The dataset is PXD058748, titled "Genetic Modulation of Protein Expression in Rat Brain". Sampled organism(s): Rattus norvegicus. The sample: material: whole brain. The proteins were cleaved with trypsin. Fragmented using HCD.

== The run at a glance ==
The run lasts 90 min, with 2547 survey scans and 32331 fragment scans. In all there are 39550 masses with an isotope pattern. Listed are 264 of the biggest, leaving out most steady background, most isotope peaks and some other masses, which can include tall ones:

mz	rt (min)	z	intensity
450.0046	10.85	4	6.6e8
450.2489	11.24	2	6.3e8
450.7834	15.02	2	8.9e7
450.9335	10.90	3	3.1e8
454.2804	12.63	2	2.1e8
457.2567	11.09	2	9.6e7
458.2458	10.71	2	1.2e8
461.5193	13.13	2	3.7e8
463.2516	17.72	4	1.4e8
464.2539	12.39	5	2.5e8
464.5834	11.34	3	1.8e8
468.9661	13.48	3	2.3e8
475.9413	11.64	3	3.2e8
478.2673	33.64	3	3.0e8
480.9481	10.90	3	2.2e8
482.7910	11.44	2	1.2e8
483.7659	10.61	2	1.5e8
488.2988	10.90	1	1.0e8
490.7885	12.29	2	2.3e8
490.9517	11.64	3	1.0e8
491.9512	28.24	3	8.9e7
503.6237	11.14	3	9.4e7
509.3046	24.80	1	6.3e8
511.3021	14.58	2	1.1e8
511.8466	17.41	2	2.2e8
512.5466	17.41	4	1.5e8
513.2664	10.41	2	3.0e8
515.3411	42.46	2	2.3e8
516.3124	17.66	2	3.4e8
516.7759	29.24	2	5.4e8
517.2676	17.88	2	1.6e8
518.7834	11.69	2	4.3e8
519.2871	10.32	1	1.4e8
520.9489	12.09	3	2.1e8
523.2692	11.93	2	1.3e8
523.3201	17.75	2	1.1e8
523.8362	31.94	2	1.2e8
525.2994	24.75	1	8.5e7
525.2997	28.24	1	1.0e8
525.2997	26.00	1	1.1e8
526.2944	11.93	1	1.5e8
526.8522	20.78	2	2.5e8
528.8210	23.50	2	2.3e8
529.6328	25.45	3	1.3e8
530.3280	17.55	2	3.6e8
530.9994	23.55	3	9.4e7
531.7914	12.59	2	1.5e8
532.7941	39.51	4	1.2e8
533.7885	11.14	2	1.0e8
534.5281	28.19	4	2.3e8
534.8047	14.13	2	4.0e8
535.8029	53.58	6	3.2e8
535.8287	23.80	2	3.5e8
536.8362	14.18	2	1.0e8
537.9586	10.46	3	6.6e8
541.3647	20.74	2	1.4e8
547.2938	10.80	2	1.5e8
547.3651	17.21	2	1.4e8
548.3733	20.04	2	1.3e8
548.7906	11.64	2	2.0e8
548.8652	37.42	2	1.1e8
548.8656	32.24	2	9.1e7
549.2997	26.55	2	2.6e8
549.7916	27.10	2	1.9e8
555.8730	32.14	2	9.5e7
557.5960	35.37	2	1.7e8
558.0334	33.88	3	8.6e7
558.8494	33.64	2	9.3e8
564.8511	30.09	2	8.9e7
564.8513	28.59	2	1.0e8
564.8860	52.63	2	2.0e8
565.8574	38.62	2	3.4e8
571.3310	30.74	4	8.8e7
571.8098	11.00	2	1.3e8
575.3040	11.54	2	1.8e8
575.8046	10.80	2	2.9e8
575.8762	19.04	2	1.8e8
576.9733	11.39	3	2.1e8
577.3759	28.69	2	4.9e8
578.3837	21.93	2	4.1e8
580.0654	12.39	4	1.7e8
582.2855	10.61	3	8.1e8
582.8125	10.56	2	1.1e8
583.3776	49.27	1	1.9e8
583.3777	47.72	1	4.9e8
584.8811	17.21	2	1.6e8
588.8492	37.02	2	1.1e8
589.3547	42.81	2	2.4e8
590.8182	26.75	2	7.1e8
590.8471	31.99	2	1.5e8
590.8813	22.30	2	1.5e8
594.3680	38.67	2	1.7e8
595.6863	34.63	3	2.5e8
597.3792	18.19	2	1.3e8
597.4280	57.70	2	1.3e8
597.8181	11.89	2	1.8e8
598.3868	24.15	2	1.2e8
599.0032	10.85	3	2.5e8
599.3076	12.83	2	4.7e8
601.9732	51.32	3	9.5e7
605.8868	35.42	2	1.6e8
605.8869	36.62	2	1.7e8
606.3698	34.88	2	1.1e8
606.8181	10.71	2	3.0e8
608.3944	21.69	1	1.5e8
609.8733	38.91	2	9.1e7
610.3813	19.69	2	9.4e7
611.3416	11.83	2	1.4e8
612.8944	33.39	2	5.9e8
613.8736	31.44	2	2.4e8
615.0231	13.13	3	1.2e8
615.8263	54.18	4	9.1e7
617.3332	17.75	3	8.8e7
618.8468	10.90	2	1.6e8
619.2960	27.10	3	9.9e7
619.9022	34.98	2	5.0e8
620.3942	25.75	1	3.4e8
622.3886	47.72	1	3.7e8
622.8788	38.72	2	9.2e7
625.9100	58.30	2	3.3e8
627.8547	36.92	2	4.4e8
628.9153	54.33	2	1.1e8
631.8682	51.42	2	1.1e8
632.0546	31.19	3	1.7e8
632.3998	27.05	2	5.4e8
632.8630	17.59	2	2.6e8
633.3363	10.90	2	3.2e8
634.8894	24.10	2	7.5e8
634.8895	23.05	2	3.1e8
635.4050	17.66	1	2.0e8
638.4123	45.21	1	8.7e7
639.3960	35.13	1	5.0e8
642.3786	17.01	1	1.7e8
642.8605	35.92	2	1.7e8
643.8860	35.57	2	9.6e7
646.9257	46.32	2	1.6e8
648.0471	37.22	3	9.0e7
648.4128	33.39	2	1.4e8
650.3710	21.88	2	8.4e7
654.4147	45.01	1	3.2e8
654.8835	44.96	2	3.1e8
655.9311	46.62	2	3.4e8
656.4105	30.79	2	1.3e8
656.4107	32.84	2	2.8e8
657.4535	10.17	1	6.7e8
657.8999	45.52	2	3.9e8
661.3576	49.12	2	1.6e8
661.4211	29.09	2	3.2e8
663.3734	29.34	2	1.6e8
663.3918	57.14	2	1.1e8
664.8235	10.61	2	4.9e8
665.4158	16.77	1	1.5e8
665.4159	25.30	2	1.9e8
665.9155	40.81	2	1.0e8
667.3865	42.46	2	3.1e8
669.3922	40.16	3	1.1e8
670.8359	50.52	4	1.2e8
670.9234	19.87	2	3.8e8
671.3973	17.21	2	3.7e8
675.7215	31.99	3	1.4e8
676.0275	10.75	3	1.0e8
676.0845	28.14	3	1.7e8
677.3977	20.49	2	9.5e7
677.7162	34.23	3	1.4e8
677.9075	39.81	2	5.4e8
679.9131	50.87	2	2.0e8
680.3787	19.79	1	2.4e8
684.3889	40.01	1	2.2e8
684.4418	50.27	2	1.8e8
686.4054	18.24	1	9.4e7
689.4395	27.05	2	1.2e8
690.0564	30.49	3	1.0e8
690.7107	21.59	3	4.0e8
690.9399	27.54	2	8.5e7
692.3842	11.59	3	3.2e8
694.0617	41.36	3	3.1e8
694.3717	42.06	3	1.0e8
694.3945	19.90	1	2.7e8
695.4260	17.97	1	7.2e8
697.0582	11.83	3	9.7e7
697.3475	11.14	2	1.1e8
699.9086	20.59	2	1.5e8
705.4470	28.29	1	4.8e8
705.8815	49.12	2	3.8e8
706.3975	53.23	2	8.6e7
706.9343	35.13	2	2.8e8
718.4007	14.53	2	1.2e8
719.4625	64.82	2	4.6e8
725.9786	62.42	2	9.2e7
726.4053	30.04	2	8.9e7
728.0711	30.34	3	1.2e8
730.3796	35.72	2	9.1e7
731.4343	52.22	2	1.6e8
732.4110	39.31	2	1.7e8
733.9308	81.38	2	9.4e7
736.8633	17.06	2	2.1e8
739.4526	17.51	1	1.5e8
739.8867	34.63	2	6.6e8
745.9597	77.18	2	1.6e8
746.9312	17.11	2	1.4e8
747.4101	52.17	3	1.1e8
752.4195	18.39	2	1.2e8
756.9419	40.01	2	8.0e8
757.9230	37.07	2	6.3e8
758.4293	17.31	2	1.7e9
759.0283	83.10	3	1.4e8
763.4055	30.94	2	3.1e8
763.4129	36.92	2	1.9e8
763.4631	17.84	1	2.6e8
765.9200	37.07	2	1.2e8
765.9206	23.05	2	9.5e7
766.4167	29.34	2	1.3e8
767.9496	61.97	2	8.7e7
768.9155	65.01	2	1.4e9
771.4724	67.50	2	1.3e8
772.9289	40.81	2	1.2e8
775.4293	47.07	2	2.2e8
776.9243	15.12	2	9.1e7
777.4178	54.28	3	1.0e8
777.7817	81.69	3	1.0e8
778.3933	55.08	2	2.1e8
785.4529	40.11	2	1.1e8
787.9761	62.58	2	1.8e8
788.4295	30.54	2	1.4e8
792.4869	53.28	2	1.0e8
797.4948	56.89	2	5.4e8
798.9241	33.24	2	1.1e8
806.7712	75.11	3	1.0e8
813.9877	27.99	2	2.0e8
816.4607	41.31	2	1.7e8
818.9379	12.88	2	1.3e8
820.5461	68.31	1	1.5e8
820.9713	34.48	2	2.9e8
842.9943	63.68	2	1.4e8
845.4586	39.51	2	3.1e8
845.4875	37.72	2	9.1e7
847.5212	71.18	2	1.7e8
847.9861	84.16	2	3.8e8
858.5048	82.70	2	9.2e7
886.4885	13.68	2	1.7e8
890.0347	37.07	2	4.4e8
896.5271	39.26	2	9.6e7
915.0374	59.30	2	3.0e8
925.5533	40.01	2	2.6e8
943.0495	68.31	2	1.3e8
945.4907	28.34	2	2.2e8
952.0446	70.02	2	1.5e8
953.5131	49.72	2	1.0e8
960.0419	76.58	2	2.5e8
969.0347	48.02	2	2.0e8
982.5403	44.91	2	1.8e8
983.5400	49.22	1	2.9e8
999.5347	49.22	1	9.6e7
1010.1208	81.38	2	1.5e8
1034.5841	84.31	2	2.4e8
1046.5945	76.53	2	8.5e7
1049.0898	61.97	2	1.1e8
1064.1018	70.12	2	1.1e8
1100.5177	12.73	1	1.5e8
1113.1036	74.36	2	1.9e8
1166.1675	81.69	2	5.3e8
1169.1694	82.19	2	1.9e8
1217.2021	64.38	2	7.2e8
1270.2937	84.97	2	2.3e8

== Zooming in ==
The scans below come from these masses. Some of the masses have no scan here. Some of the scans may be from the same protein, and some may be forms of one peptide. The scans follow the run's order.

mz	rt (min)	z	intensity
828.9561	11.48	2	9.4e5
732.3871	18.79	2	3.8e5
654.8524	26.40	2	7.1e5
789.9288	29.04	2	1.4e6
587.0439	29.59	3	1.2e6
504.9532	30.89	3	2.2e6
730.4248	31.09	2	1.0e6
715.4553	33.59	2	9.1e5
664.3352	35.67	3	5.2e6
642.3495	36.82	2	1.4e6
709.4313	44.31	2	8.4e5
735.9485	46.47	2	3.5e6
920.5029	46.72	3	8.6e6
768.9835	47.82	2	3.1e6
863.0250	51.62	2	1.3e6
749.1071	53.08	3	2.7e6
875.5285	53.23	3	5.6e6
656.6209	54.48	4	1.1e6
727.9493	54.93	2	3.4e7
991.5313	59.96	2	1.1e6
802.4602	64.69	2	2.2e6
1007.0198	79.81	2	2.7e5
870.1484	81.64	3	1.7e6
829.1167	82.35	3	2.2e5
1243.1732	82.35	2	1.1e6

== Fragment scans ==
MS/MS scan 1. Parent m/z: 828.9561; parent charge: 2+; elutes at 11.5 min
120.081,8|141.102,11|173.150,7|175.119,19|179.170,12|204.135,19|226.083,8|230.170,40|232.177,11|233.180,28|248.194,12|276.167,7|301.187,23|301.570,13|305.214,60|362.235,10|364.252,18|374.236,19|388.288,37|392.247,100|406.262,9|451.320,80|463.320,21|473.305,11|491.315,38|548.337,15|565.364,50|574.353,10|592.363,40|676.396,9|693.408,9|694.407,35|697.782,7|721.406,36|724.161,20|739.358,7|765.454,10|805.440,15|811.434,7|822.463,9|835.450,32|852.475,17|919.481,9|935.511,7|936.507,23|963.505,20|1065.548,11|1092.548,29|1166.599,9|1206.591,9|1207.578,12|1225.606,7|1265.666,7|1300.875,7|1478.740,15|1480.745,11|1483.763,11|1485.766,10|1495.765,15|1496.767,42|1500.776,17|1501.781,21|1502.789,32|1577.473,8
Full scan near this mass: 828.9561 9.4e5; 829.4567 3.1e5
Best match: (+304.21)-SVTENQENK(+304.21), firm
From: Mediator of RNA polymerase II transcription subunit 17 (Med17, D4ABU0)
Marked peaks:
m/z 305.214: tag ion
m/z 364.252: a1
m/z 392.247: b1
m/z 451.320: y1
m/z 463.320: a2
m/z 473.305: b2-H2O
m/z 491.315: b2
m/z 548.337: y2-NH3
m/z 565.364: y2
m/z 574.353: b3-H2O
m/z 592.363: b3
m/z 676.396: y3-H2O
m/z 693.408: a4
m/z 694.407: y3
m/z 721.406: b4
m/z 805.440: y4-NH3
m/z 822.463: y4
m/z 835.450: b5
m/z 919.481: y5-NH3
m/z 935.511: a6
m/z 936.507: y5
m/z 963.505: b6
m/z 1065.548: y6
m/z 1092.548: b7
m/z 1166.599: y7
m/z 1206.591: b8
m/z 1265.666: y8

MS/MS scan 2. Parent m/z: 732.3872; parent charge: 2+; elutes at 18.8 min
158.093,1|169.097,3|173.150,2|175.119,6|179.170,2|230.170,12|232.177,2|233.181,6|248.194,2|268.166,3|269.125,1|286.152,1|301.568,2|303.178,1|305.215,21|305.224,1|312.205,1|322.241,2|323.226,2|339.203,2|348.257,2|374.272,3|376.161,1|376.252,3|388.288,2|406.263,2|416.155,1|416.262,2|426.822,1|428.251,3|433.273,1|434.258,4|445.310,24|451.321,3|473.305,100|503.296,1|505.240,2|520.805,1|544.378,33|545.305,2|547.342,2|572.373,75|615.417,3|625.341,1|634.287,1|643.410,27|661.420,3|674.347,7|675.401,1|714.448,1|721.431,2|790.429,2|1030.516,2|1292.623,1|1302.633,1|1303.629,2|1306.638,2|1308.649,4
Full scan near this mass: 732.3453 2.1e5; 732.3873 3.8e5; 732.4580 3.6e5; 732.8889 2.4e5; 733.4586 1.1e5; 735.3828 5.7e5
Best match: (+304.21)-EIQDEELQR, good
From: Adaptor related protein complex 5 subunit zeta 1 (AABR07035428.2, A0ABK0LWU2)
Marked peaks:
m/z 158.093: y1-NH3
m/z 175.119: y1
m/z 286.152: y2-NH3
m/z 303.178: y2
m/z 305.215: tag ion
m/z 406.263: a1
m/z 416.262: y3
m/z 434.258: b1
m/z 545.305: y4
m/z 547.342: b2
m/z 674.347: y5
m/z 675.401: b3
m/z 790.429: b4
m/z 1030.516: y8

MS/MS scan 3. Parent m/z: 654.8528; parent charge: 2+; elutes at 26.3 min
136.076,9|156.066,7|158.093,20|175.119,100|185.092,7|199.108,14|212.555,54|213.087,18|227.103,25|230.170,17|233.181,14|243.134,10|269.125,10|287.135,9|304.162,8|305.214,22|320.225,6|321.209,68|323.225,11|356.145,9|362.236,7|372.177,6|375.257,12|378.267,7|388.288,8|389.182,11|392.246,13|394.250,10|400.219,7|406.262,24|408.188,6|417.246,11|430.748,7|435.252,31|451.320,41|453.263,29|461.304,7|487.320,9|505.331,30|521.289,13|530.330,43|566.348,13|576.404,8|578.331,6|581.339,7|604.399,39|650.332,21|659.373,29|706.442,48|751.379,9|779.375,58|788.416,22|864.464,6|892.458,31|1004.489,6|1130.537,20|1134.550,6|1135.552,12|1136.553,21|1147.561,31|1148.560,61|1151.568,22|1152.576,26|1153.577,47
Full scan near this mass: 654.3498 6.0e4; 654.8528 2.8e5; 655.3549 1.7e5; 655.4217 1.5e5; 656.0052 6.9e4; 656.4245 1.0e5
Best match: (+304.21)-SEEELLER, firm
From: SH3 and PX domain-containing protein 2B (Sh3pxd2b, M0RCP2)
Marked peaks:
m/z 158.093: y1-NH3
m/z 175.119: y1
m/z 287.135: y2-NH3
m/z 304.162: y2
m/z 305.214: tag ion
m/z 372.177: internal EEL
m/z 392.246: b1
m/z 400.219: y3-NH3
m/z 417.246: y3
m/z 521.289: b2
m/z 530.330: y4
m/z 650.332: b3
m/z 659.373: y5
m/z 751.379: a4
m/z 779.375: b4
m/z 788.416: y6
m/z 864.464: a5
m/z 892.458: b5

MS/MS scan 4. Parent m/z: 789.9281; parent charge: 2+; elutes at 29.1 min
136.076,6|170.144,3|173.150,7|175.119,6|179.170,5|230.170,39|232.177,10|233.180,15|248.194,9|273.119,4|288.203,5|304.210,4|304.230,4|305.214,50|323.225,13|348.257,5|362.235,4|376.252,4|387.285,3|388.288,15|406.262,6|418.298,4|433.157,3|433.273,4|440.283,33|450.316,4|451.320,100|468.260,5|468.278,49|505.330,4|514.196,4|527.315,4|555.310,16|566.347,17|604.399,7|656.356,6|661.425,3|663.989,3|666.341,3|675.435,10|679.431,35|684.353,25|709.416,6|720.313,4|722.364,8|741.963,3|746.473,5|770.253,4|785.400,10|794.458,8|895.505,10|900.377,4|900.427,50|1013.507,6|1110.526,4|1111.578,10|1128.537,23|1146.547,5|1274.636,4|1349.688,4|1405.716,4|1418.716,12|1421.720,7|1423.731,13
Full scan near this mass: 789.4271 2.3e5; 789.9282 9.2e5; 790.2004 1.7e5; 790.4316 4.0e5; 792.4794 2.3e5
Best match: (+304.21)-YSETDLDK(+304.21), firm
From: RCG57798, isoform CRA_a (rCG_57798, A6JHL9)
Marked peaks:
m/z 136.076: Imm-Y
m/z 305.214: tag ion
m/z 433.157: internal SETD
m/z 440.283: a1
m/z 451.320: y1
m/z 468.278: b1
m/z 527.315: a2
m/z 555.310: b2
m/z 566.347: y2
m/z 656.356: a3
m/z 661.425: y3-H2O
m/z 666.341: b3-H2O
m/z 679.431: y3
m/z 684.353: b3
m/z 785.400: b4
m/z 794.458: y4
m/z 895.505: y5
m/z 900.427: b5
m/z 1013.507: b6
m/z 1110.526: b7-H2O
m/z 1111.578: y7
m/z 1128.537: b7

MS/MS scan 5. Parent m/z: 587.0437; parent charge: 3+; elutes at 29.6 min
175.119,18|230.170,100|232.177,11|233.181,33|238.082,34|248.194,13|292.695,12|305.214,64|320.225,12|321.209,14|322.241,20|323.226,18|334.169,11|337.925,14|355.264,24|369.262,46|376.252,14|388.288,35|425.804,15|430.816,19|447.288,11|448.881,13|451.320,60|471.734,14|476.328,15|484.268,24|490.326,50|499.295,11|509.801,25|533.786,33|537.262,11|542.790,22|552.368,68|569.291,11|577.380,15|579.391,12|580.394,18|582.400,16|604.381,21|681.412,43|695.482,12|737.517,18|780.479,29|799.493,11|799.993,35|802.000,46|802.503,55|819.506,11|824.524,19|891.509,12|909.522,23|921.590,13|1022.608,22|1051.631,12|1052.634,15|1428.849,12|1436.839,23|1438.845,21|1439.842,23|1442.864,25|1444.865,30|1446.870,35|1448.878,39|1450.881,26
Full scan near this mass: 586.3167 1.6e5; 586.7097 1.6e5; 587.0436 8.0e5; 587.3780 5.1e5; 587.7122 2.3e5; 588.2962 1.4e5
Best match: (+304.21)-K(+304.21)IEVETK(+304.21), firm
From: Activating signal cointegrator 1 complex subunit 1 (Ascc1, G3V619)
Marked peaks:
m/z 305.214: tag ion
m/z 369.262: b1 2+
m/z 425.804: b2 2+
m/z 451.320: y1
m/z 490.326: b3 2+
m/z 552.368: y2
m/z 604.381: b5 2+
m/z 681.412: y3
m/z 737.517: b1
m/z 780.479: y4
m/z 891.509: y5-H2O
m/z 909.522: y5
m/z 1022.608: y6

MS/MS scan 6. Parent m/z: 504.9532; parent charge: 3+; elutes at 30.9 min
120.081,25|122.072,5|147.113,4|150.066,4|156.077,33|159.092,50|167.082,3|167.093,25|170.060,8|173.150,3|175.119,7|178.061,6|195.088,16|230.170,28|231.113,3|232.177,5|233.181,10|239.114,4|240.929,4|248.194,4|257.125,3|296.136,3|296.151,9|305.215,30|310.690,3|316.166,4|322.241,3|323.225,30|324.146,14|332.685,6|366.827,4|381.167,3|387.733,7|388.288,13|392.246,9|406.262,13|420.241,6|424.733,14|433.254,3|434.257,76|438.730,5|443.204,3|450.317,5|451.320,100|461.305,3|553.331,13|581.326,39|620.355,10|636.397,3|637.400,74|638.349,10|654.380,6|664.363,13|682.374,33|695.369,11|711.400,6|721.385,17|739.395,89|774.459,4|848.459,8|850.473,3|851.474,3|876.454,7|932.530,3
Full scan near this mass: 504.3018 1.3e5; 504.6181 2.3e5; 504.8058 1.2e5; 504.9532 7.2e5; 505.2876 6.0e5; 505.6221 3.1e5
Best match: (+304.21)-EFTGHWK(+304.21), firm
From: Pre-B-cell leukemia transcription factor-interacting protein 1 (Pbxip1, A2VD12)
Marked peaks:
m/z 120.081: Imm-F
m/z 159.092: Imm-W
m/z 167.093: internal GH-CO
m/z 195.088: internal GH
m/z 296.136: internal TGH
m/z 296.151: internal HW-CO
m/z 305.215: tag ion
m/z 310.690: y2-NH3 2+
m/z 324.146: internal HW
m/z 381.167: internal GHW
m/z 387.733: y3 2+
m/z 406.262: a1
m/z 434.257: b1
m/z 438.730: b5 2+
m/z 443.204: internal FTGH
m/z 451.320: y1
m/z 553.331: a2
m/z 581.326: b2
m/z 637.400: y2
m/z 654.380: a3
m/z 664.363: b3-H2O
m/z 682.374: b3
m/z 711.400: a4
m/z 721.385: b4-H2O
m/z 739.395: b4
m/z 774.459: y3
m/z 848.459: a5
m/z 876.454: b5
m/z 932.530: y5

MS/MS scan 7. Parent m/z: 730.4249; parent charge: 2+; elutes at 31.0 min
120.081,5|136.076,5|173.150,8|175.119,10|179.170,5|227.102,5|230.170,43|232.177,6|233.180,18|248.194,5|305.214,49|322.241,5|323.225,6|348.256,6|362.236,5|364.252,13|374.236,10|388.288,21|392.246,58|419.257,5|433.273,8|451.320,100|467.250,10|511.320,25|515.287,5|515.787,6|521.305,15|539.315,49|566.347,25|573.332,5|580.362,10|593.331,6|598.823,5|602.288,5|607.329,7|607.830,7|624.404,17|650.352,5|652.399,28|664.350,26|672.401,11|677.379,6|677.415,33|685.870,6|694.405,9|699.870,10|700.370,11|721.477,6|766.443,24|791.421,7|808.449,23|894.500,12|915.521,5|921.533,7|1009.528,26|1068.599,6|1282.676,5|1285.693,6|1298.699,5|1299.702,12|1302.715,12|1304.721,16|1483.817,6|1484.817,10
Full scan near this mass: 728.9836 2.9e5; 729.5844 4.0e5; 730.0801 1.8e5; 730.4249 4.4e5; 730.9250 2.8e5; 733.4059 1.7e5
Best match: (+304.21)-SFINQDK(+304.21), firm
From: Hsp90 co-chaperone Cdc37-like 1 (Cdc37l1, Q5XIC3)
Marked peaks:
m/z 120.081: Imm-F
m/z 305.214: tag ion
m/z 364.252: a1
m/z 392.246: b1
m/z 451.320: y1
m/z 511.320: a2
m/z 521.305: b2-H2O
m/z 539.315: b2
m/z 566.347: y2
m/z 624.404: a3
m/z 652.399: b3
m/z 677.379: y3-NH3
m/z 694.405: y3
m/z 766.443: b4
m/z 791.421: y4-NH3
m/z 808.449: y4
m/z 894.500: b5
m/z 921.533: y5
m/z 1009.528: b6
m/z 1068.599: y6

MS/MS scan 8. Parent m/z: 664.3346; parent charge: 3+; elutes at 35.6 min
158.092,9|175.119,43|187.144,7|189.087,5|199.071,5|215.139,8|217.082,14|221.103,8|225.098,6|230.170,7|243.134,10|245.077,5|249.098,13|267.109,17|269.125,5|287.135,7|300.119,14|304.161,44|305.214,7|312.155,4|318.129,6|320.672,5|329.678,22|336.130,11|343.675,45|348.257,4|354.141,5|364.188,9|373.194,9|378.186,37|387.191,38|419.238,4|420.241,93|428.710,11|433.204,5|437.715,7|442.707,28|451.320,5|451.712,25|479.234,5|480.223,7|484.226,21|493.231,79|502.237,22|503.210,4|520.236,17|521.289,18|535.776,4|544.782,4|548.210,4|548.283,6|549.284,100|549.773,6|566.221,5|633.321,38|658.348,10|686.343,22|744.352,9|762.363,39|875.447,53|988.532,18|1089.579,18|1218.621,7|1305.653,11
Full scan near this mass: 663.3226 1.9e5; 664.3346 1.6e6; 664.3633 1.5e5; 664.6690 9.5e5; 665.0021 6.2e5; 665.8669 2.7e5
Best match: (+304.21)-DEHSETIIELSEER, firm
From: Coiled coil domain containing 88A (Ccdc88a, A0ABK0LW68)
Marked peaks:
m/z 158.092: y1-NH3
m/z 175.119: y1
m/z 187.144: internal TI-CO
m/z 189.087: internal SE-CO
m/z 199.071: internal SE-H2O
m/z 215.139: internal TI
m/z 217.082: internal SE
m/z 225.098: internal HS
m/z 243.134: internal IE
m/z 249.098: internal EH-H2O
m/z 267.109: internal EH
m/z 287.135: y2-NH3
m/z 300.119: internal SET-H2O
m/z 304.161: y2
m/z 305.214: tag ion
m/z 318.129: internal SET
m/z 336.130: internal EHS-H2O
m/z 343.675: b3 2+
m/z 354.141: internal EHS
m/z 378.186: b4-H2O 2+
m/z 387.191: b4 2+
m/z 420.241: b1
m/z 433.204: y3
m/z 442.707: b5-H2O 2+
m/z 451.712: b5 2+
m/z 493.231: b6-H2O 2+
m/z 502.237: b6 2+
m/z 503.210: y4-NH3
m/z 520.236: y4
m/z 521.289: a2
m/z 549.284: b2
m/z 549.773: b7-H2O 2+
m/z 633.321: y5
m/z 658.348: a3
m/z 686.343: b3
m/z 744.352: y6-H2O
m/z 762.363: y6
m/z 875.447: y7
m/z 988.532: y8
m/z 1089.579: y9
m/z 1218.621: y10
m/z 1305.653: y11

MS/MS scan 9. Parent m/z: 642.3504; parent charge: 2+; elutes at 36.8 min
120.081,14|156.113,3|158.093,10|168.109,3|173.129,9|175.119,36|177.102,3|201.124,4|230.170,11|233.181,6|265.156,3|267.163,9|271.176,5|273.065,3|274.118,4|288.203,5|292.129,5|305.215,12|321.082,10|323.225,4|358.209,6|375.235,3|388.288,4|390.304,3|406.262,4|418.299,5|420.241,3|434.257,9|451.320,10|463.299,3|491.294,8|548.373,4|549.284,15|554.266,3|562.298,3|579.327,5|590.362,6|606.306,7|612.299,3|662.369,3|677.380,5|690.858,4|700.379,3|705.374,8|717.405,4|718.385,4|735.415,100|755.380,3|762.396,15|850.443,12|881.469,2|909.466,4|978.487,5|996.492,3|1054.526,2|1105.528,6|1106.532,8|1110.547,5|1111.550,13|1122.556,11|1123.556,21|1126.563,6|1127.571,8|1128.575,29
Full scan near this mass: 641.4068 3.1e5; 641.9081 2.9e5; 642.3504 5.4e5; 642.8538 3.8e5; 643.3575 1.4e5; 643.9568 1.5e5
Best match: (+304.21)-EDGVGFSIR, firm
From: Kinesin-like protein KIF21B (Kif21b, F1M5N7)
Marked peaks:
m/z 120.081: Imm-F
m/z 158.093: y1-NH3
m/z 173.129: internal SI-CO
m/z 175.119: y1
m/z 201.124: internal SI
m/z 271.176: y2-NH3
m/z 274.118: internal GFS-H2O
m/z 288.203: y2
m/z 292.129: internal GFS
m/z 305.215: tag ion
m/z 358.209: y3-NH3
m/z 375.235: y3
m/z 406.262: a1
m/z 434.257: b1
m/z 549.284: b2
m/z 562.298: y5-NH3
m/z 579.327: y5
m/z 606.306: b3
m/z 677.380: a4
m/z 705.374: b4
m/z 717.405: y7-H2O
m/z 718.385: y7-NH3
m/z 735.415: y7
m/z 762.396: b5
m/z 850.443: y8
m/z 881.469: a6
m/z 909.466: b6
m/z 978.487: b7-H2O
m/z 996.492: b7

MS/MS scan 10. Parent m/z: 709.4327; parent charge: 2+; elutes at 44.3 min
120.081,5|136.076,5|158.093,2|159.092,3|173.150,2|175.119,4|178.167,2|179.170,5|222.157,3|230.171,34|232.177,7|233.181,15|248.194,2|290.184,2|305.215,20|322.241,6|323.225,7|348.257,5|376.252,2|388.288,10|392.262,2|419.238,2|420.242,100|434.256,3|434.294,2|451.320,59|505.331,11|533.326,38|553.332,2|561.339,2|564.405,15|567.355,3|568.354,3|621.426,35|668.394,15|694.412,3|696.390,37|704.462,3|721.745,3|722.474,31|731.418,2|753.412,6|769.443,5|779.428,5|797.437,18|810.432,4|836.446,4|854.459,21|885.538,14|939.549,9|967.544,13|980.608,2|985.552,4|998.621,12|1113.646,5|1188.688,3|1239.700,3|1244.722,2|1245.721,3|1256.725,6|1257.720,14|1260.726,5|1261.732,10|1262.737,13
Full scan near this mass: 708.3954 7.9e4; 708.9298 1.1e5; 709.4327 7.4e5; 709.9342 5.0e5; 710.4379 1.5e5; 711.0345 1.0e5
Best match: (+304.21)-DLYTGLK(+304.21), firm
From: Dual serine/threonine and tyrosine protein kinase (Dstyk, Q6XUX2)
Marked peaks:
m/z 136.076: Imm-Y
m/z 305.215: tag ion
m/z 420.242: b1
m/z 434.294: y1-NH3
m/z 451.320: y1
m/z 505.331: a2
m/z 533.326: b2
m/z 564.405: y2
m/z 621.426: y3
m/z 668.394: a3
m/z 696.390: b3
m/z 704.462: y4-H2O
m/z 722.474: y4
m/z 769.443: a4
m/z 779.428: b4-H2O
m/z 797.437: b4
m/z 836.446: b5-H2O
m/z 854.459: b5
m/z 885.538: y5
m/z 939.549: a6
m/z 967.544: b6
m/z 980.608: y6-H2O
m/z 998.621: y6

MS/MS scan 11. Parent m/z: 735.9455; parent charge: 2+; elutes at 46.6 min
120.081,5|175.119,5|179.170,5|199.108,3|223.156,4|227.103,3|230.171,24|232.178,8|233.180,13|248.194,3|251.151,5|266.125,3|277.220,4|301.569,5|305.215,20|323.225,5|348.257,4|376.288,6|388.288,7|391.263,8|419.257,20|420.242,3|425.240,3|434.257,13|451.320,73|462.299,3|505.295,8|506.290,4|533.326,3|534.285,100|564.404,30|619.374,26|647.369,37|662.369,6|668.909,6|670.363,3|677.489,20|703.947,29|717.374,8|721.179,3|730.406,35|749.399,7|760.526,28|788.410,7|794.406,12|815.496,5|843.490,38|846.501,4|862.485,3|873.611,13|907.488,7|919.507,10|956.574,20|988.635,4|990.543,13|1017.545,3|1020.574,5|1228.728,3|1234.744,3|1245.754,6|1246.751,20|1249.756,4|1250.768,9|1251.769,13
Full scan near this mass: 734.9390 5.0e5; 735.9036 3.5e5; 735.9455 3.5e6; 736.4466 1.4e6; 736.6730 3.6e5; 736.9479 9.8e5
Best match: (+304.21)-NDIM(+15.99)LIK(+304.21), fair or (+304.21)-NDLM(+15.99)LIK(+304.21), speculative or (+304.21)-NDIM(+15.99)LLK(+304.21), speculative or (+304.21)-NDLM(+15.99)LLK(+304.21), speculative
The sequence fits with Ile and with Leu.
From: Trypsin (P00761, Sus scrofa) (or a close relative), a common contaminant
Marked peaks (first sequence):
m/z 305.215: tag ion
m/z 391.263: a1
m/z 419.257: b1
m/z 451.320: y1
m/z 506.290: a2
m/z 534.285: b2
m/z 564.404: y2
m/z 619.374: a3
m/z 647.369: b3
m/z 677.489: y3
m/z 703.947: p-CH4SO 2+
m/z 730.406: b4-CH4SO
m/z 760.526: y4-CH4SO
m/z 794.406: b4
m/z 843.490: b5-CH4SO
m/z 873.611: y5-CH4SO
m/z 907.488: b5
m/z 956.574: b6-CH4SO
m/z 988.635: y6-CH4SO
m/z 1020.574: b6

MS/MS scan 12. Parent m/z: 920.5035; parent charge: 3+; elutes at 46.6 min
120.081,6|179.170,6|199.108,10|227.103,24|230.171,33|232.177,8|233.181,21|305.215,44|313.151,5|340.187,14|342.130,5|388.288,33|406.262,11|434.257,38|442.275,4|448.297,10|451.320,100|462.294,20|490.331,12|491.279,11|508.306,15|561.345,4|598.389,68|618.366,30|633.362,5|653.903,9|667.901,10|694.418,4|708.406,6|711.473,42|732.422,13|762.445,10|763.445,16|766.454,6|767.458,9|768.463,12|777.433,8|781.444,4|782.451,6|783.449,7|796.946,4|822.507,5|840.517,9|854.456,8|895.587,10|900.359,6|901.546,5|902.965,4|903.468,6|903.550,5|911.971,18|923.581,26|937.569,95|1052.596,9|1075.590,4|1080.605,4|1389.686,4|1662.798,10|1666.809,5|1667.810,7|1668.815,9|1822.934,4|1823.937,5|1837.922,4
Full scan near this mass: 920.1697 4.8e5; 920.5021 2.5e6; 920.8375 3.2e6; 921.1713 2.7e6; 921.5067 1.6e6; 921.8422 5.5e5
Best match: (+304.21)-EGK(+304.21)PTNVEEDDPELFK(+304.21), firm
From: DnaJ homolog subfamily C member 8 (Dnajc8, Q642C0)
Marked peaks:
m/z 120.081: Imm-F
m/z 199.108: internal PT
m/z 227.103: internal PE
m/z 305.215: tag ion
m/z 313.151: internal PTN
m/z 340.187: internal PEL
m/z 342.130: internal DPE
m/z 406.262: a1
m/z 434.257: b1
m/z 451.320: y1
m/z 462.294: b3 2+
m/z 490.331: internal GK(+304.21)
m/z 491.279: b2
m/z 561.345: b5 2+
m/z 598.389: y2
m/z 618.366: b6 2+
m/z 667.901: b7 2+
m/z 711.473: y3
m/z 732.422: b8 2+
m/z 796.946: b9 2+
m/z 822.507: y4-H2O
m/z 840.517: y4
m/z 854.456: b10 2+
m/z 895.587: a3
m/z 902.965: b11-H2O 2+
m/z 903.468: b11-H2O 2+ iso1
m/z 911.971: b11 2+
m/z 923.581: b3
m/z 937.569: y5
m/z 1052.596: y6
m/z 1822.934: b11
m/z 1823.937: b11 iso1

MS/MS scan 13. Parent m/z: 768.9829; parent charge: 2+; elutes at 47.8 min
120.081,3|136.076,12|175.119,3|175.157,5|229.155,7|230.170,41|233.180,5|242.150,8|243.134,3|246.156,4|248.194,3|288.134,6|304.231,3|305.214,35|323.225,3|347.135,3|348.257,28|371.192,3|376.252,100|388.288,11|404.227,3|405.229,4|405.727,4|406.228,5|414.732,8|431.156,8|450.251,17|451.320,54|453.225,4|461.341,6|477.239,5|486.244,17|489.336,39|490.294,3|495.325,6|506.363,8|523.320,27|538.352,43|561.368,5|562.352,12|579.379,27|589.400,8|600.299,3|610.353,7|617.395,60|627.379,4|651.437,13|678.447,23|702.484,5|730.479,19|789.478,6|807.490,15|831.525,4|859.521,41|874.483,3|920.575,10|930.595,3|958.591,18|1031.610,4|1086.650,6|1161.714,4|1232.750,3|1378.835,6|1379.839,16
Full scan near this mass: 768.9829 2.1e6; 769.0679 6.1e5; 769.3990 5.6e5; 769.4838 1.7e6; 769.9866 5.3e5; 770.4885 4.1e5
Best match: (+304.21)-ALQLEVQK(+304.21), firm
From: Kinectin 1 (Ktn1, A0A8I6A4W2)
Marked peaks:
m/z 242.150: internal LQ
m/z 243.134: internal LE
m/z 305.214: tag ion
m/z 348.257: a1
m/z 371.192: internal QLE
m/z 376.252: b1
m/z 451.320: y1
m/z 461.341: a2
m/z 489.336: b2
m/z 561.368: y2-H2O
m/z 562.352: y2-NH3
m/z 579.379: y2
m/z 589.400: a3
m/z 617.395: b3
m/z 678.447: y3
m/z 702.484: a4
m/z 730.479: b4
m/z 789.478: y4-H2O
m/z 807.490: y4
m/z 831.525: a5
m/z 859.521: b5
m/z 920.575: y5
m/z 930.595: a6
m/z 958.591: b6
m/z 1031.610: y6-NH3
m/z 1086.650: b7
m/z 1161.714: y7

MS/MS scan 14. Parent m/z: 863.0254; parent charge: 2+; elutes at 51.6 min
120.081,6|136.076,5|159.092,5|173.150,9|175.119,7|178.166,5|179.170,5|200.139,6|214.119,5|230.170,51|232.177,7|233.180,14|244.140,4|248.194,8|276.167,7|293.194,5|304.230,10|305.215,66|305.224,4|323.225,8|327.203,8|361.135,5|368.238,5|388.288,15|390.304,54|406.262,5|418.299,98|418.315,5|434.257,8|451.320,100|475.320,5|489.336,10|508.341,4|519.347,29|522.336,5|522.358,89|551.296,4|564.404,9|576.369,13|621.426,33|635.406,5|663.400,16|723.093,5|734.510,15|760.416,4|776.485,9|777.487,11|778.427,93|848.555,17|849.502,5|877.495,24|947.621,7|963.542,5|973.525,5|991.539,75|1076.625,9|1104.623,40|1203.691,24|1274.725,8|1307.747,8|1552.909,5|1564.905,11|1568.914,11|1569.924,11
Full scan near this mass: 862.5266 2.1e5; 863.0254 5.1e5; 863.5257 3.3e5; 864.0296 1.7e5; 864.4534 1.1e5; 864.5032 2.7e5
Best match: (+304.21)-LTGSDVNLVAK(+304.21), firm
From: Low-density lipoprotein receptor (Ldlr, P35952)
Marked peaks:
m/z 214.119: internal VN
m/z 305.215: tag ion
m/z 327.203: internal VNL
m/z 361.135: internal TGSD
m/z 390.304: a1
m/z 418.299: b1
m/z 451.320: y1
m/z 519.347: b2
m/z 522.358: y2
m/z 576.369: b3
m/z 621.426: y3
m/z 635.406: a4
m/z 663.400: b4
m/z 734.510: y4
m/z 760.416: b5-H2O
m/z 778.427: b5
m/z 848.555: y5
m/z 849.502: a6
m/z 877.495: b6
m/z 947.621: y6
m/z 963.542: a7
m/z 973.525: b7-H2O
m/z 991.539: b7
m/z 1076.625: a8
m/z 1104.623: b8
m/z 1203.691: b9
m/z 1274.725: b10
m/z 1307.747: y10

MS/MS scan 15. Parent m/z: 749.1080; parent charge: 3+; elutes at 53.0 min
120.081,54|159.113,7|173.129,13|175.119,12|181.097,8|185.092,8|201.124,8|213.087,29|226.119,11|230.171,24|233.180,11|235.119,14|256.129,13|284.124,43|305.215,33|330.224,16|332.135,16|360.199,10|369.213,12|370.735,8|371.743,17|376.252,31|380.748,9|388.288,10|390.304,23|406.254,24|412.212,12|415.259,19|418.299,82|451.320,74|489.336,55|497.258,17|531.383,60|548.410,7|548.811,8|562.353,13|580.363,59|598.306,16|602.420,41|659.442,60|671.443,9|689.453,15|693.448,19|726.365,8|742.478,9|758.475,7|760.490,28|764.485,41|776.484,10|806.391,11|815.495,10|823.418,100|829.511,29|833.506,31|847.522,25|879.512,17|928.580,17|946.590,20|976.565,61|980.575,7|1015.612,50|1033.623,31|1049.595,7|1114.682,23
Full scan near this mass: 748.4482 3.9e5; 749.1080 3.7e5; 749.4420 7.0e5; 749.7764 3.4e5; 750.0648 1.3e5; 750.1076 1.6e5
Best match: (+304.21)-LLQTSVSVHPDAIEK(+304.21), firm
From: ELMO domain containing 1 (Elmod1, A0A8I6GJG9)
Marked peaks:
m/z 185.092: internal PD-CO
m/z 213.087: internal PD
m/z 235.119: internal HP
m/z 284.124: internal PDA
m/z 305.215: tag ion
m/z 390.304: a1
m/z 418.299: b1
m/z 451.320: y1
m/z 531.383: b2
m/z 562.353: y2-H2O
m/z 580.363: y2
m/z 659.442: b3
m/z 693.448: y3
m/z 742.478: b4-H2O
m/z 760.490: b4
m/z 764.485: y4
m/z 829.511: b5-H2O
m/z 847.522: b5
m/z 879.512: y5
m/z 928.580: b6-H2O
m/z 946.590: b6
m/z 976.565: y6
m/z 1015.612: b7-H2O
m/z 1033.623: b7
m/z 1114.682: b8-H2O

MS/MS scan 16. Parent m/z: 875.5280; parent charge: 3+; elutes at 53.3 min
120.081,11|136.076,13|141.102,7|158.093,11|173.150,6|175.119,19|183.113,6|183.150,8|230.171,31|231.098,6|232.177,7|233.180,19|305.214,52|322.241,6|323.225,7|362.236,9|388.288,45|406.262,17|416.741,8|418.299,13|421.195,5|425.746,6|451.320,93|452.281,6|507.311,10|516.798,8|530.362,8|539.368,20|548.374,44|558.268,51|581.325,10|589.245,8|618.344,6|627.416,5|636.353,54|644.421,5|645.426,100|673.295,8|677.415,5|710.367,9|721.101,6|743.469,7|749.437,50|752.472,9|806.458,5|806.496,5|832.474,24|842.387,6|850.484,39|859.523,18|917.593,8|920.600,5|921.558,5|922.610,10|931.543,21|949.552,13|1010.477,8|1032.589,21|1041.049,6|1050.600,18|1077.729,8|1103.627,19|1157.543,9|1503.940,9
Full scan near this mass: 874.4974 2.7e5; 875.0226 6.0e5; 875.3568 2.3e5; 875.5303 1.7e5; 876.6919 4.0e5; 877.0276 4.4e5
Best match: (+304.21)-TTELTVTAPLTDK(+304.21)PPK(+304.21), firm
From: Interleukin-1 receptor accessory protein-like 1 (Il1rapl1, P59824)
Marked peaks:
m/z 231.098: internal TE
m/z 305.214: tag ion
m/z 406.262: b1
m/z 451.320: y1
m/z 507.311: b2
m/z 530.362: y2-H2O
m/z 539.368: y4 2+
m/z 548.374: y2
m/z 618.344: b3-H2O
m/z 627.416: y3-H2O
m/z 636.353: b3
m/z 645.426: y3
m/z 743.469: y8-H2O 2+
m/z 749.437: b4
m/z 752.472: y8 2+
m/z 832.474: b5-H2O
m/z 850.484: b5
m/z 859.523: internal PLTDK(+304.21)
m/z 921.558: a6
m/z 931.543: b6-H2O
m/z 949.552: b6
m/z 1032.589: b7-H2O
m/z 1050.600: b7
m/z 1077.729: y4
m/z 1103.627: b8-H2O
m/z 1503.940: y8

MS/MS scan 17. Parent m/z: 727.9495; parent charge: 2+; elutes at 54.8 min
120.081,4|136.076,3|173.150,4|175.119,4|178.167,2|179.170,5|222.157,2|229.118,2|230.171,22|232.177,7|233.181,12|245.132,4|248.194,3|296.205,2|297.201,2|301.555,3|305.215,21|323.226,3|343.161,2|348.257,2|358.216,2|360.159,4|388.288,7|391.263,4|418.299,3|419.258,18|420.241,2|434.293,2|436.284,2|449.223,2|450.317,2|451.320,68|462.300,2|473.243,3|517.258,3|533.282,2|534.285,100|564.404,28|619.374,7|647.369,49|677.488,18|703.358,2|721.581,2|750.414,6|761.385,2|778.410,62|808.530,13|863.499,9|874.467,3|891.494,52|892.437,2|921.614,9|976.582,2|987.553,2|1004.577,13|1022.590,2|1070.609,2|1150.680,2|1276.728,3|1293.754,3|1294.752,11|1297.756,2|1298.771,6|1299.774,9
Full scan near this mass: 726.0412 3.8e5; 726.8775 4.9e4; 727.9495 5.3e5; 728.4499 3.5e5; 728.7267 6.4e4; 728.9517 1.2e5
Best match: (+304.21)-NDIMLIK(+304.21), fair or (+304.21)-NDLMLIK(+304.21), speculative or (+304.21)-NDIMLLK(+304.21), speculative or (+304.21)-NDLMLLK(+304.21), speculative
The sequence fits with Ile and with Leu.
From: Trypsin (P00761, Sus scrofa) (or a close relative), a common contaminant
Marked peaks (first sequence):
m/z 229.118: internal DI
m/z 245.132: internal IM
m/z 305.215: tag ion
m/z 358.216: internal IML
m/z 360.159: internal DIM
m/z 391.263: a1
m/z 419.258: b1
m/z 434.293: y1-NH3
m/z 451.320: y1
m/z 473.243: internal DIML
m/z 517.258: b2-NH3
m/z 534.285: b2
m/z 564.404: y2
m/z 619.374: a3
m/z 647.369: b3
m/z 677.488: y3
m/z 750.414: a4
m/z 761.385: b4-NH3
m/z 778.410: b4
m/z 808.530: y4
m/z 863.499: a5
m/z 874.467: b5-NH3
m/z 891.494: b5
m/z 921.614: y5
m/z 976.582: a6
m/z 987.553: b6-NH3
m/z 1004.577: b6

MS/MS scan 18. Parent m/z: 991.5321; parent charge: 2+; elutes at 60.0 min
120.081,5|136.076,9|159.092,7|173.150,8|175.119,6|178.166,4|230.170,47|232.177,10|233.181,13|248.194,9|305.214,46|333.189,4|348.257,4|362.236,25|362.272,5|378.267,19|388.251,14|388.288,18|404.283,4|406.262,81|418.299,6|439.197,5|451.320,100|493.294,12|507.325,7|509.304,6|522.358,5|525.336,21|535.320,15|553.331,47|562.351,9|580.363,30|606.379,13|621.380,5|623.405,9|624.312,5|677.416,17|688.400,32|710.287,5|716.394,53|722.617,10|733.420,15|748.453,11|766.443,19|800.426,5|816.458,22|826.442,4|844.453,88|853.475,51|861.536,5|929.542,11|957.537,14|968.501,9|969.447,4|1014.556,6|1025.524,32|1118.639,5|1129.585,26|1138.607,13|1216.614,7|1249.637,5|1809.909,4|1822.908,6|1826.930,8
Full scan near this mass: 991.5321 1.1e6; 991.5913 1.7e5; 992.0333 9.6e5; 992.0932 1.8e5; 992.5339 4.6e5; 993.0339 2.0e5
Best match: (+304.21)-TFYQIGDSWEK(+304.21), firm
From: Fibronectin (Fn1, P04937)
Marked peaks:
m/z 120.081: Imm-F
m/z 136.076: Imm-Y
m/z 159.092: Imm-W
m/z 305.214: tag ion
m/z 378.267: a1
m/z 406.262: b1
m/z 439.197: internal FYQ
m/z 451.320: y1
m/z 525.336: a2
m/z 535.320: b2-H2O
m/z 553.331: b2
m/z 562.351: y2-H2O
m/z 580.363: y2
m/z 688.400: a3
m/z 716.394: b3
m/z 766.443: y3
m/z 816.458: a4
m/z 826.442: b4-H2O
m/z 844.453: b4
m/z 853.475: y4
m/z 929.542: a5
m/z 957.537: b5
m/z 968.501: y5
m/z 1014.556: b6
m/z 1025.524: y6
m/z 1129.585: b7
m/z 1138.607: y7
m/z 1216.614: b8
m/z 1249.637: y8-NH3
Likely interfering peptide: (+304.21)-TSLAALEQIQTAK(+304.21) (2+, m/z 991.59): b2 493.294, y2 522.358, b3 606.379, y3 623.405, b4 677.416, b5 748.453, b6 861.536, b8 1118.639

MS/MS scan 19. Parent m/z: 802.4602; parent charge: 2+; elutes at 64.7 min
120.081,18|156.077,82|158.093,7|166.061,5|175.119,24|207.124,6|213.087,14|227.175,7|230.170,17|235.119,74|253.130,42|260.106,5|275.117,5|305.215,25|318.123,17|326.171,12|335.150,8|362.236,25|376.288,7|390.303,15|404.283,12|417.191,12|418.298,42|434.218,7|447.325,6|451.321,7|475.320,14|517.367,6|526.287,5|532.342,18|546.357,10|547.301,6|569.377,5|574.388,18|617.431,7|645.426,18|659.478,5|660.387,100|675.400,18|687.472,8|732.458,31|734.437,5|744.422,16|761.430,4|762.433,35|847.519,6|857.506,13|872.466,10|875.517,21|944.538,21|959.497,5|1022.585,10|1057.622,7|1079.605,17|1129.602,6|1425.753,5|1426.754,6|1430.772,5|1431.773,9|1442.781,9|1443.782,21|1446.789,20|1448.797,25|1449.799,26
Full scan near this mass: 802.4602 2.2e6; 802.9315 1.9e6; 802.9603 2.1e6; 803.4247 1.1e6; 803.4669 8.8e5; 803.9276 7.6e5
Best match: (+304.21)-GLGLSPDLIVC(+57.02)R, firm
From: CTP synthase 2 (Ctps2, Q5U2N0)
Marked peaks:
m/z 158.093: y1-NH3
m/z 175.119: y1
m/z 305.215: tag ion
m/z 318.123: y2-NH3
m/z 326.171: internal PDL
m/z 335.150: y2
m/z 362.236: b1
m/z 417.191: y3-NH3
m/z 434.218: y3
m/z 447.325: a2
m/z 475.320: b2
m/z 532.342: b3
m/z 547.301: y4
m/z 617.431: a4
m/z 645.426: b4
m/z 660.387: y5
m/z 732.458: b5
m/z 872.466: y7
m/z 944.538: b7
m/z 959.497: y8
m/z 1057.622: b8
m/z 1129.602: y10

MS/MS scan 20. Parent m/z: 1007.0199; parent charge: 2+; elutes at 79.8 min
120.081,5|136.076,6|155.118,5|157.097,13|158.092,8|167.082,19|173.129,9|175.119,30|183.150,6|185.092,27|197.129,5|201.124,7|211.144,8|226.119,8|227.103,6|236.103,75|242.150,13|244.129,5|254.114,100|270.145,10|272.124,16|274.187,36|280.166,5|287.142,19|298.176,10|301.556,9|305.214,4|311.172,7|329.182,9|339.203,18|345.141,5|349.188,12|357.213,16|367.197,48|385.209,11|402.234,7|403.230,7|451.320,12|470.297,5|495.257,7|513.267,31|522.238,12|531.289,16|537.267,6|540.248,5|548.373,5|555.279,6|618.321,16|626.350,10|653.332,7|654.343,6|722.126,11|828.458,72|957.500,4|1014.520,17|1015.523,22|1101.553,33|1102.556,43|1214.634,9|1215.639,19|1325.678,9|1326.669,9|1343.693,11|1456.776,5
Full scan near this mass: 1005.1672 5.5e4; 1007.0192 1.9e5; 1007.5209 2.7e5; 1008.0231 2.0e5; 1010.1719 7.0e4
Best match: (+42.01)-MLPSSIQISGEPLSGAEVR, firm
From: Leucine-rich repeat-containing protein 73 (Lrrc73, Q587K4)
Marked peaks:
m/z 158.092: y1-NH3
m/z 175.119: y1
m/z 254.114: internal PSS-H2O
m/z 272.124: internal PSS
m/z 274.187: y2
m/z 280.166: internal LPS-H2O
m/z 287.142: b2
m/z 298.176: internal LPS
m/z 311.172: internal SIQ-H2O
m/z 329.182: internal SIQ
m/z 345.141: internal SGAE
m/z 385.209: internal LPSS
m/z 403.230: y3
m/z 513.267: internal PSSIQ
m/z 531.289: y5
m/z 540.248: b5-H2O
m/z 555.279: internal PLSGAE
m/z 618.321: y6
m/z 626.350: internal PSSIQI
m/z 653.332: b6-H2O
m/z 828.458: y8
m/z 957.500: y9
m/z 1014.520: y10
m/z 1101.553: y11
m/z 1102.556: y11 iso1
m/z 1214.634: y12
m/z 1325.678: y13-NH3

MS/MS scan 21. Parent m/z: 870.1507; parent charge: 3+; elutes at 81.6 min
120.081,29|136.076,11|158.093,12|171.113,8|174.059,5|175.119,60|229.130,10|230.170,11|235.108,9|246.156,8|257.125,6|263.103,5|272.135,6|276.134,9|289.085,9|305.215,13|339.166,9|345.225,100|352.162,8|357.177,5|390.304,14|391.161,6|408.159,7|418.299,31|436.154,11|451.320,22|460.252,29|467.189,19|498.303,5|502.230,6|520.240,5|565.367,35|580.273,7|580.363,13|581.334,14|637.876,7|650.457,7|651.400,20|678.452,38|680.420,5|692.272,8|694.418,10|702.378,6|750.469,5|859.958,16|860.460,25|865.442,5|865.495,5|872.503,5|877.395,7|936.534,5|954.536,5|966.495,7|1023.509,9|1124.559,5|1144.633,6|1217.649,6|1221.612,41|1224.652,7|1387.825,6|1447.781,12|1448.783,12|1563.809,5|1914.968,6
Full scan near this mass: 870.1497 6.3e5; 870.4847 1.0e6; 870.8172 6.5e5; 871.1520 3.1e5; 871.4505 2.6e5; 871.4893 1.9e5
Best match: (+304.21)-LFIPDRDLIPTGTYIEDVAR, firm
From: Interleukin-1 receptor accessory protein-like 1 (Il1rapl1, P59824)
Marked peaks:
m/z 120.081: Imm-F
m/z 136.076: Imm-Y
m/z 158.093: y1-NH3
m/z 171.113: internal VA
m/z 175.119: y1
m/z 229.130: y2-NH3
m/z 246.156: y2
m/z 272.135: internal DR
m/z 305.215: tag ion
m/z 345.225: y3
m/z 357.177: internal PTGT
m/z 390.304: a1
m/z 418.299: b1
m/z 460.252: y4
m/z 498.303: internal RDLI
m/z 520.240: internal PTGTY
m/z 565.367: b2
m/z 581.334: b7 2+
m/z 637.876: b8 2+
m/z 650.457: a3
m/z 678.452: b3
m/z 694.418: b9 2+
m/z 702.378: y6
m/z 859.958: y15 2+
m/z 860.460: y15 2+ iso1
m/z 865.442: y7
m/z 872.503: b13 2+
m/z 966.495: y8
m/z 1023.509: y9
m/z 1124.559: y10
m/z 1144.633: b7-NH3
m/z 1221.612: y11
m/z 1387.825: b9
m/z 1447.781: y13
m/z 1448.783: y13 iso1

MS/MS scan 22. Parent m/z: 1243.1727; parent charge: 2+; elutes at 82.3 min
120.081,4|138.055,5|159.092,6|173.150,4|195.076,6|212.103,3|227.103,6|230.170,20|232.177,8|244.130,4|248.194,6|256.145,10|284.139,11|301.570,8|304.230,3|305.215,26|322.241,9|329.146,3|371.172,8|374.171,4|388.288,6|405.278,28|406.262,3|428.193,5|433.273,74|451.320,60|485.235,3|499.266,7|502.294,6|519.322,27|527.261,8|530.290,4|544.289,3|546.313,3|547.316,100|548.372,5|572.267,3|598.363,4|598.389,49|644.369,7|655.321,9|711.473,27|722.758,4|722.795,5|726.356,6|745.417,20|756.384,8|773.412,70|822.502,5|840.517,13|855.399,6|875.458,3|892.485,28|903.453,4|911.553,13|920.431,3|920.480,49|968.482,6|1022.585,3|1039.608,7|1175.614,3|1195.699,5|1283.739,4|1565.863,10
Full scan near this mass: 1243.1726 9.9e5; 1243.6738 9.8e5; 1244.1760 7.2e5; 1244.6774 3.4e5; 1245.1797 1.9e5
Best match: (+304.21)-QNPEFPWSGVQAEIFK(+304.21), firm
From: Tubulin tyrosine ligase like 12 (Ttll12, D4A1Q9)
Marked peaks:
m/z 120.081: Imm-F
m/z 159.092: Imm-W
m/z 212.103: internal NP
m/z 227.103: internal PE
m/z 244.130: internal SGV
m/z 256.145: internal PW-CO
m/z 284.139: internal PW
m/z 305.215: tag ion
m/z 329.146: internal QAE
m/z 371.172: internal PWS
m/z 374.171: internal PEF
m/z 405.278: a1
m/z 428.193: internal PWSG
m/z 433.273: b1
m/z 451.320: y1
m/z 519.322: a2
m/z 527.261: internal PWSGV
m/z 530.290: b2-NH3
m/z 547.316: b2
m/z 598.389: y2
m/z 644.369: b3
m/z 655.321: internal PWSGVQ
m/z 711.473: y3
m/z 745.417: a4
m/z 756.384: b4-NH3
m/z 773.412: b4
m/z 822.502: y4-H2O
m/z 840.517: y4
m/z 892.485: a5
m/z 903.453: b5-NH3
m/z 911.553: y5
m/z 920.480: b5
m/z 1022.585: y6-NH3
m/z 1039.608: y6
m/z 1195.699: y8
m/z 1565.863: y11

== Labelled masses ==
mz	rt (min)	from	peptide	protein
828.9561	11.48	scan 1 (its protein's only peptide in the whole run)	(+304.21)-SVTENQENK(+304.21)	Med17 (rests on one peptide)
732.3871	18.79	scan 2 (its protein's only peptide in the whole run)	(+304.21)-EIQDEELQR	Adaptor related protein complex 5 subunit zeta 1 (A0ABK0LWU2) (rests on one peptide)
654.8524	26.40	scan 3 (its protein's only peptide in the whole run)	(+304.21)-SEEELLER	Sh3pxd2b (rests on one peptide)
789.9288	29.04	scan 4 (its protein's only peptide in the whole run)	(+304.21)-YSETDLDK(+304.21)	RCG57798, isoform CRA_a (A6JHL9) (rests on one peptide)
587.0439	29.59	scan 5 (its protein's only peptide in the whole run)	(+304.21)-K(+304.21)IEVETK(+304.21)	Ascc1 (rests on one peptide)
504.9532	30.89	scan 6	(+304.21)-EFTGHWK(+304.21)	Pbxip1
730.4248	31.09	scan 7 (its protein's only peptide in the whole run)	(+304.21)-SFINQDK(+304.21)	Cdc37l1 (rests on one peptide)
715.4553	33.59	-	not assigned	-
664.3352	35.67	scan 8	(+304.21)-DEHSETIIELSEER	Ccdc88a
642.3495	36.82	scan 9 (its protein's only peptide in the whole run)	(+304.21)-EDGVGFSIR	Kif21b (rests on one peptide)
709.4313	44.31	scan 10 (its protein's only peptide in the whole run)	(+304.21)-DLYTGLK(+304.21)	Dstyk (rests on one peptide)
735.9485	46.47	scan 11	(+304.21)-NDIM(+15.99)LIK(+304.21) (I or L uncertain)	Trypsin (P00761) of Sus scrofa (or a close relative), a contaminant
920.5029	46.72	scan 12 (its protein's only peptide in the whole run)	(+304.21)-EGK(+304.21)PTNVEEDDPELFK(+304.21)	Dnajc8 (rests on one peptide)
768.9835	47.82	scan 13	(+304.21)-ALQLEVQK(+304.21)	Ktn1
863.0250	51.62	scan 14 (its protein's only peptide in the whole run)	(+304.21)-LTGSDVNLVAK(+304.21)	Ldlr (rests on one peptide)
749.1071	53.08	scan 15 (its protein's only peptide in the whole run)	(+304.21)-LLQTSVSVHPDAIEK(+304.21)	Elmod1 (rests on one peptide)
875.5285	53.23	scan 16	(+304.21)-TTELTVTAPLTDK(+304.21)PPK(+304.21)	Il1rapl1
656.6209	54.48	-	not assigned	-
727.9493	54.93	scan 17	(+304.21)-NDIMLIK(+304.21) (I or L uncertain)	Trypsin (P00761) of Sus scrofa (or a close relative), a contaminant
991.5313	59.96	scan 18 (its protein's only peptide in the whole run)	(+304.21)-TFYQIGDSWEK(+304.21)	Fn1 (rests on one peptide)
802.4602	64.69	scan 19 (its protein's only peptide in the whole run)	(+304.21)-GLGLSPDLIVC(+57.02)R	Ctps2 (rests on one peptide)
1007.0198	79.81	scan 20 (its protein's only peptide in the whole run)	(+42.01)-MLPSSIQISGEPLSGAEVR	Lrrc73 (rests on one peptide)
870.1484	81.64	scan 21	(+304.21)-LFIPDRDLIPTGTYIEDVAR	Il1rapl1
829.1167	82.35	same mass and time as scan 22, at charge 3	(+304.21)-QNPEFPWSGVQAEIFK(+304.21)	Ttll12
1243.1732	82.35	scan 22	(+304.21)-QNPEFPWSGVQAEIFK(+304.21)	Ttll12

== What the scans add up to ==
- Scans 16 and 21: 2 peptides of Interleukin-1 receptor accessory protein-like 1 (Il1rapl1, P59824). These scans cover residues 228-243 and 446-465 of its 696 residues.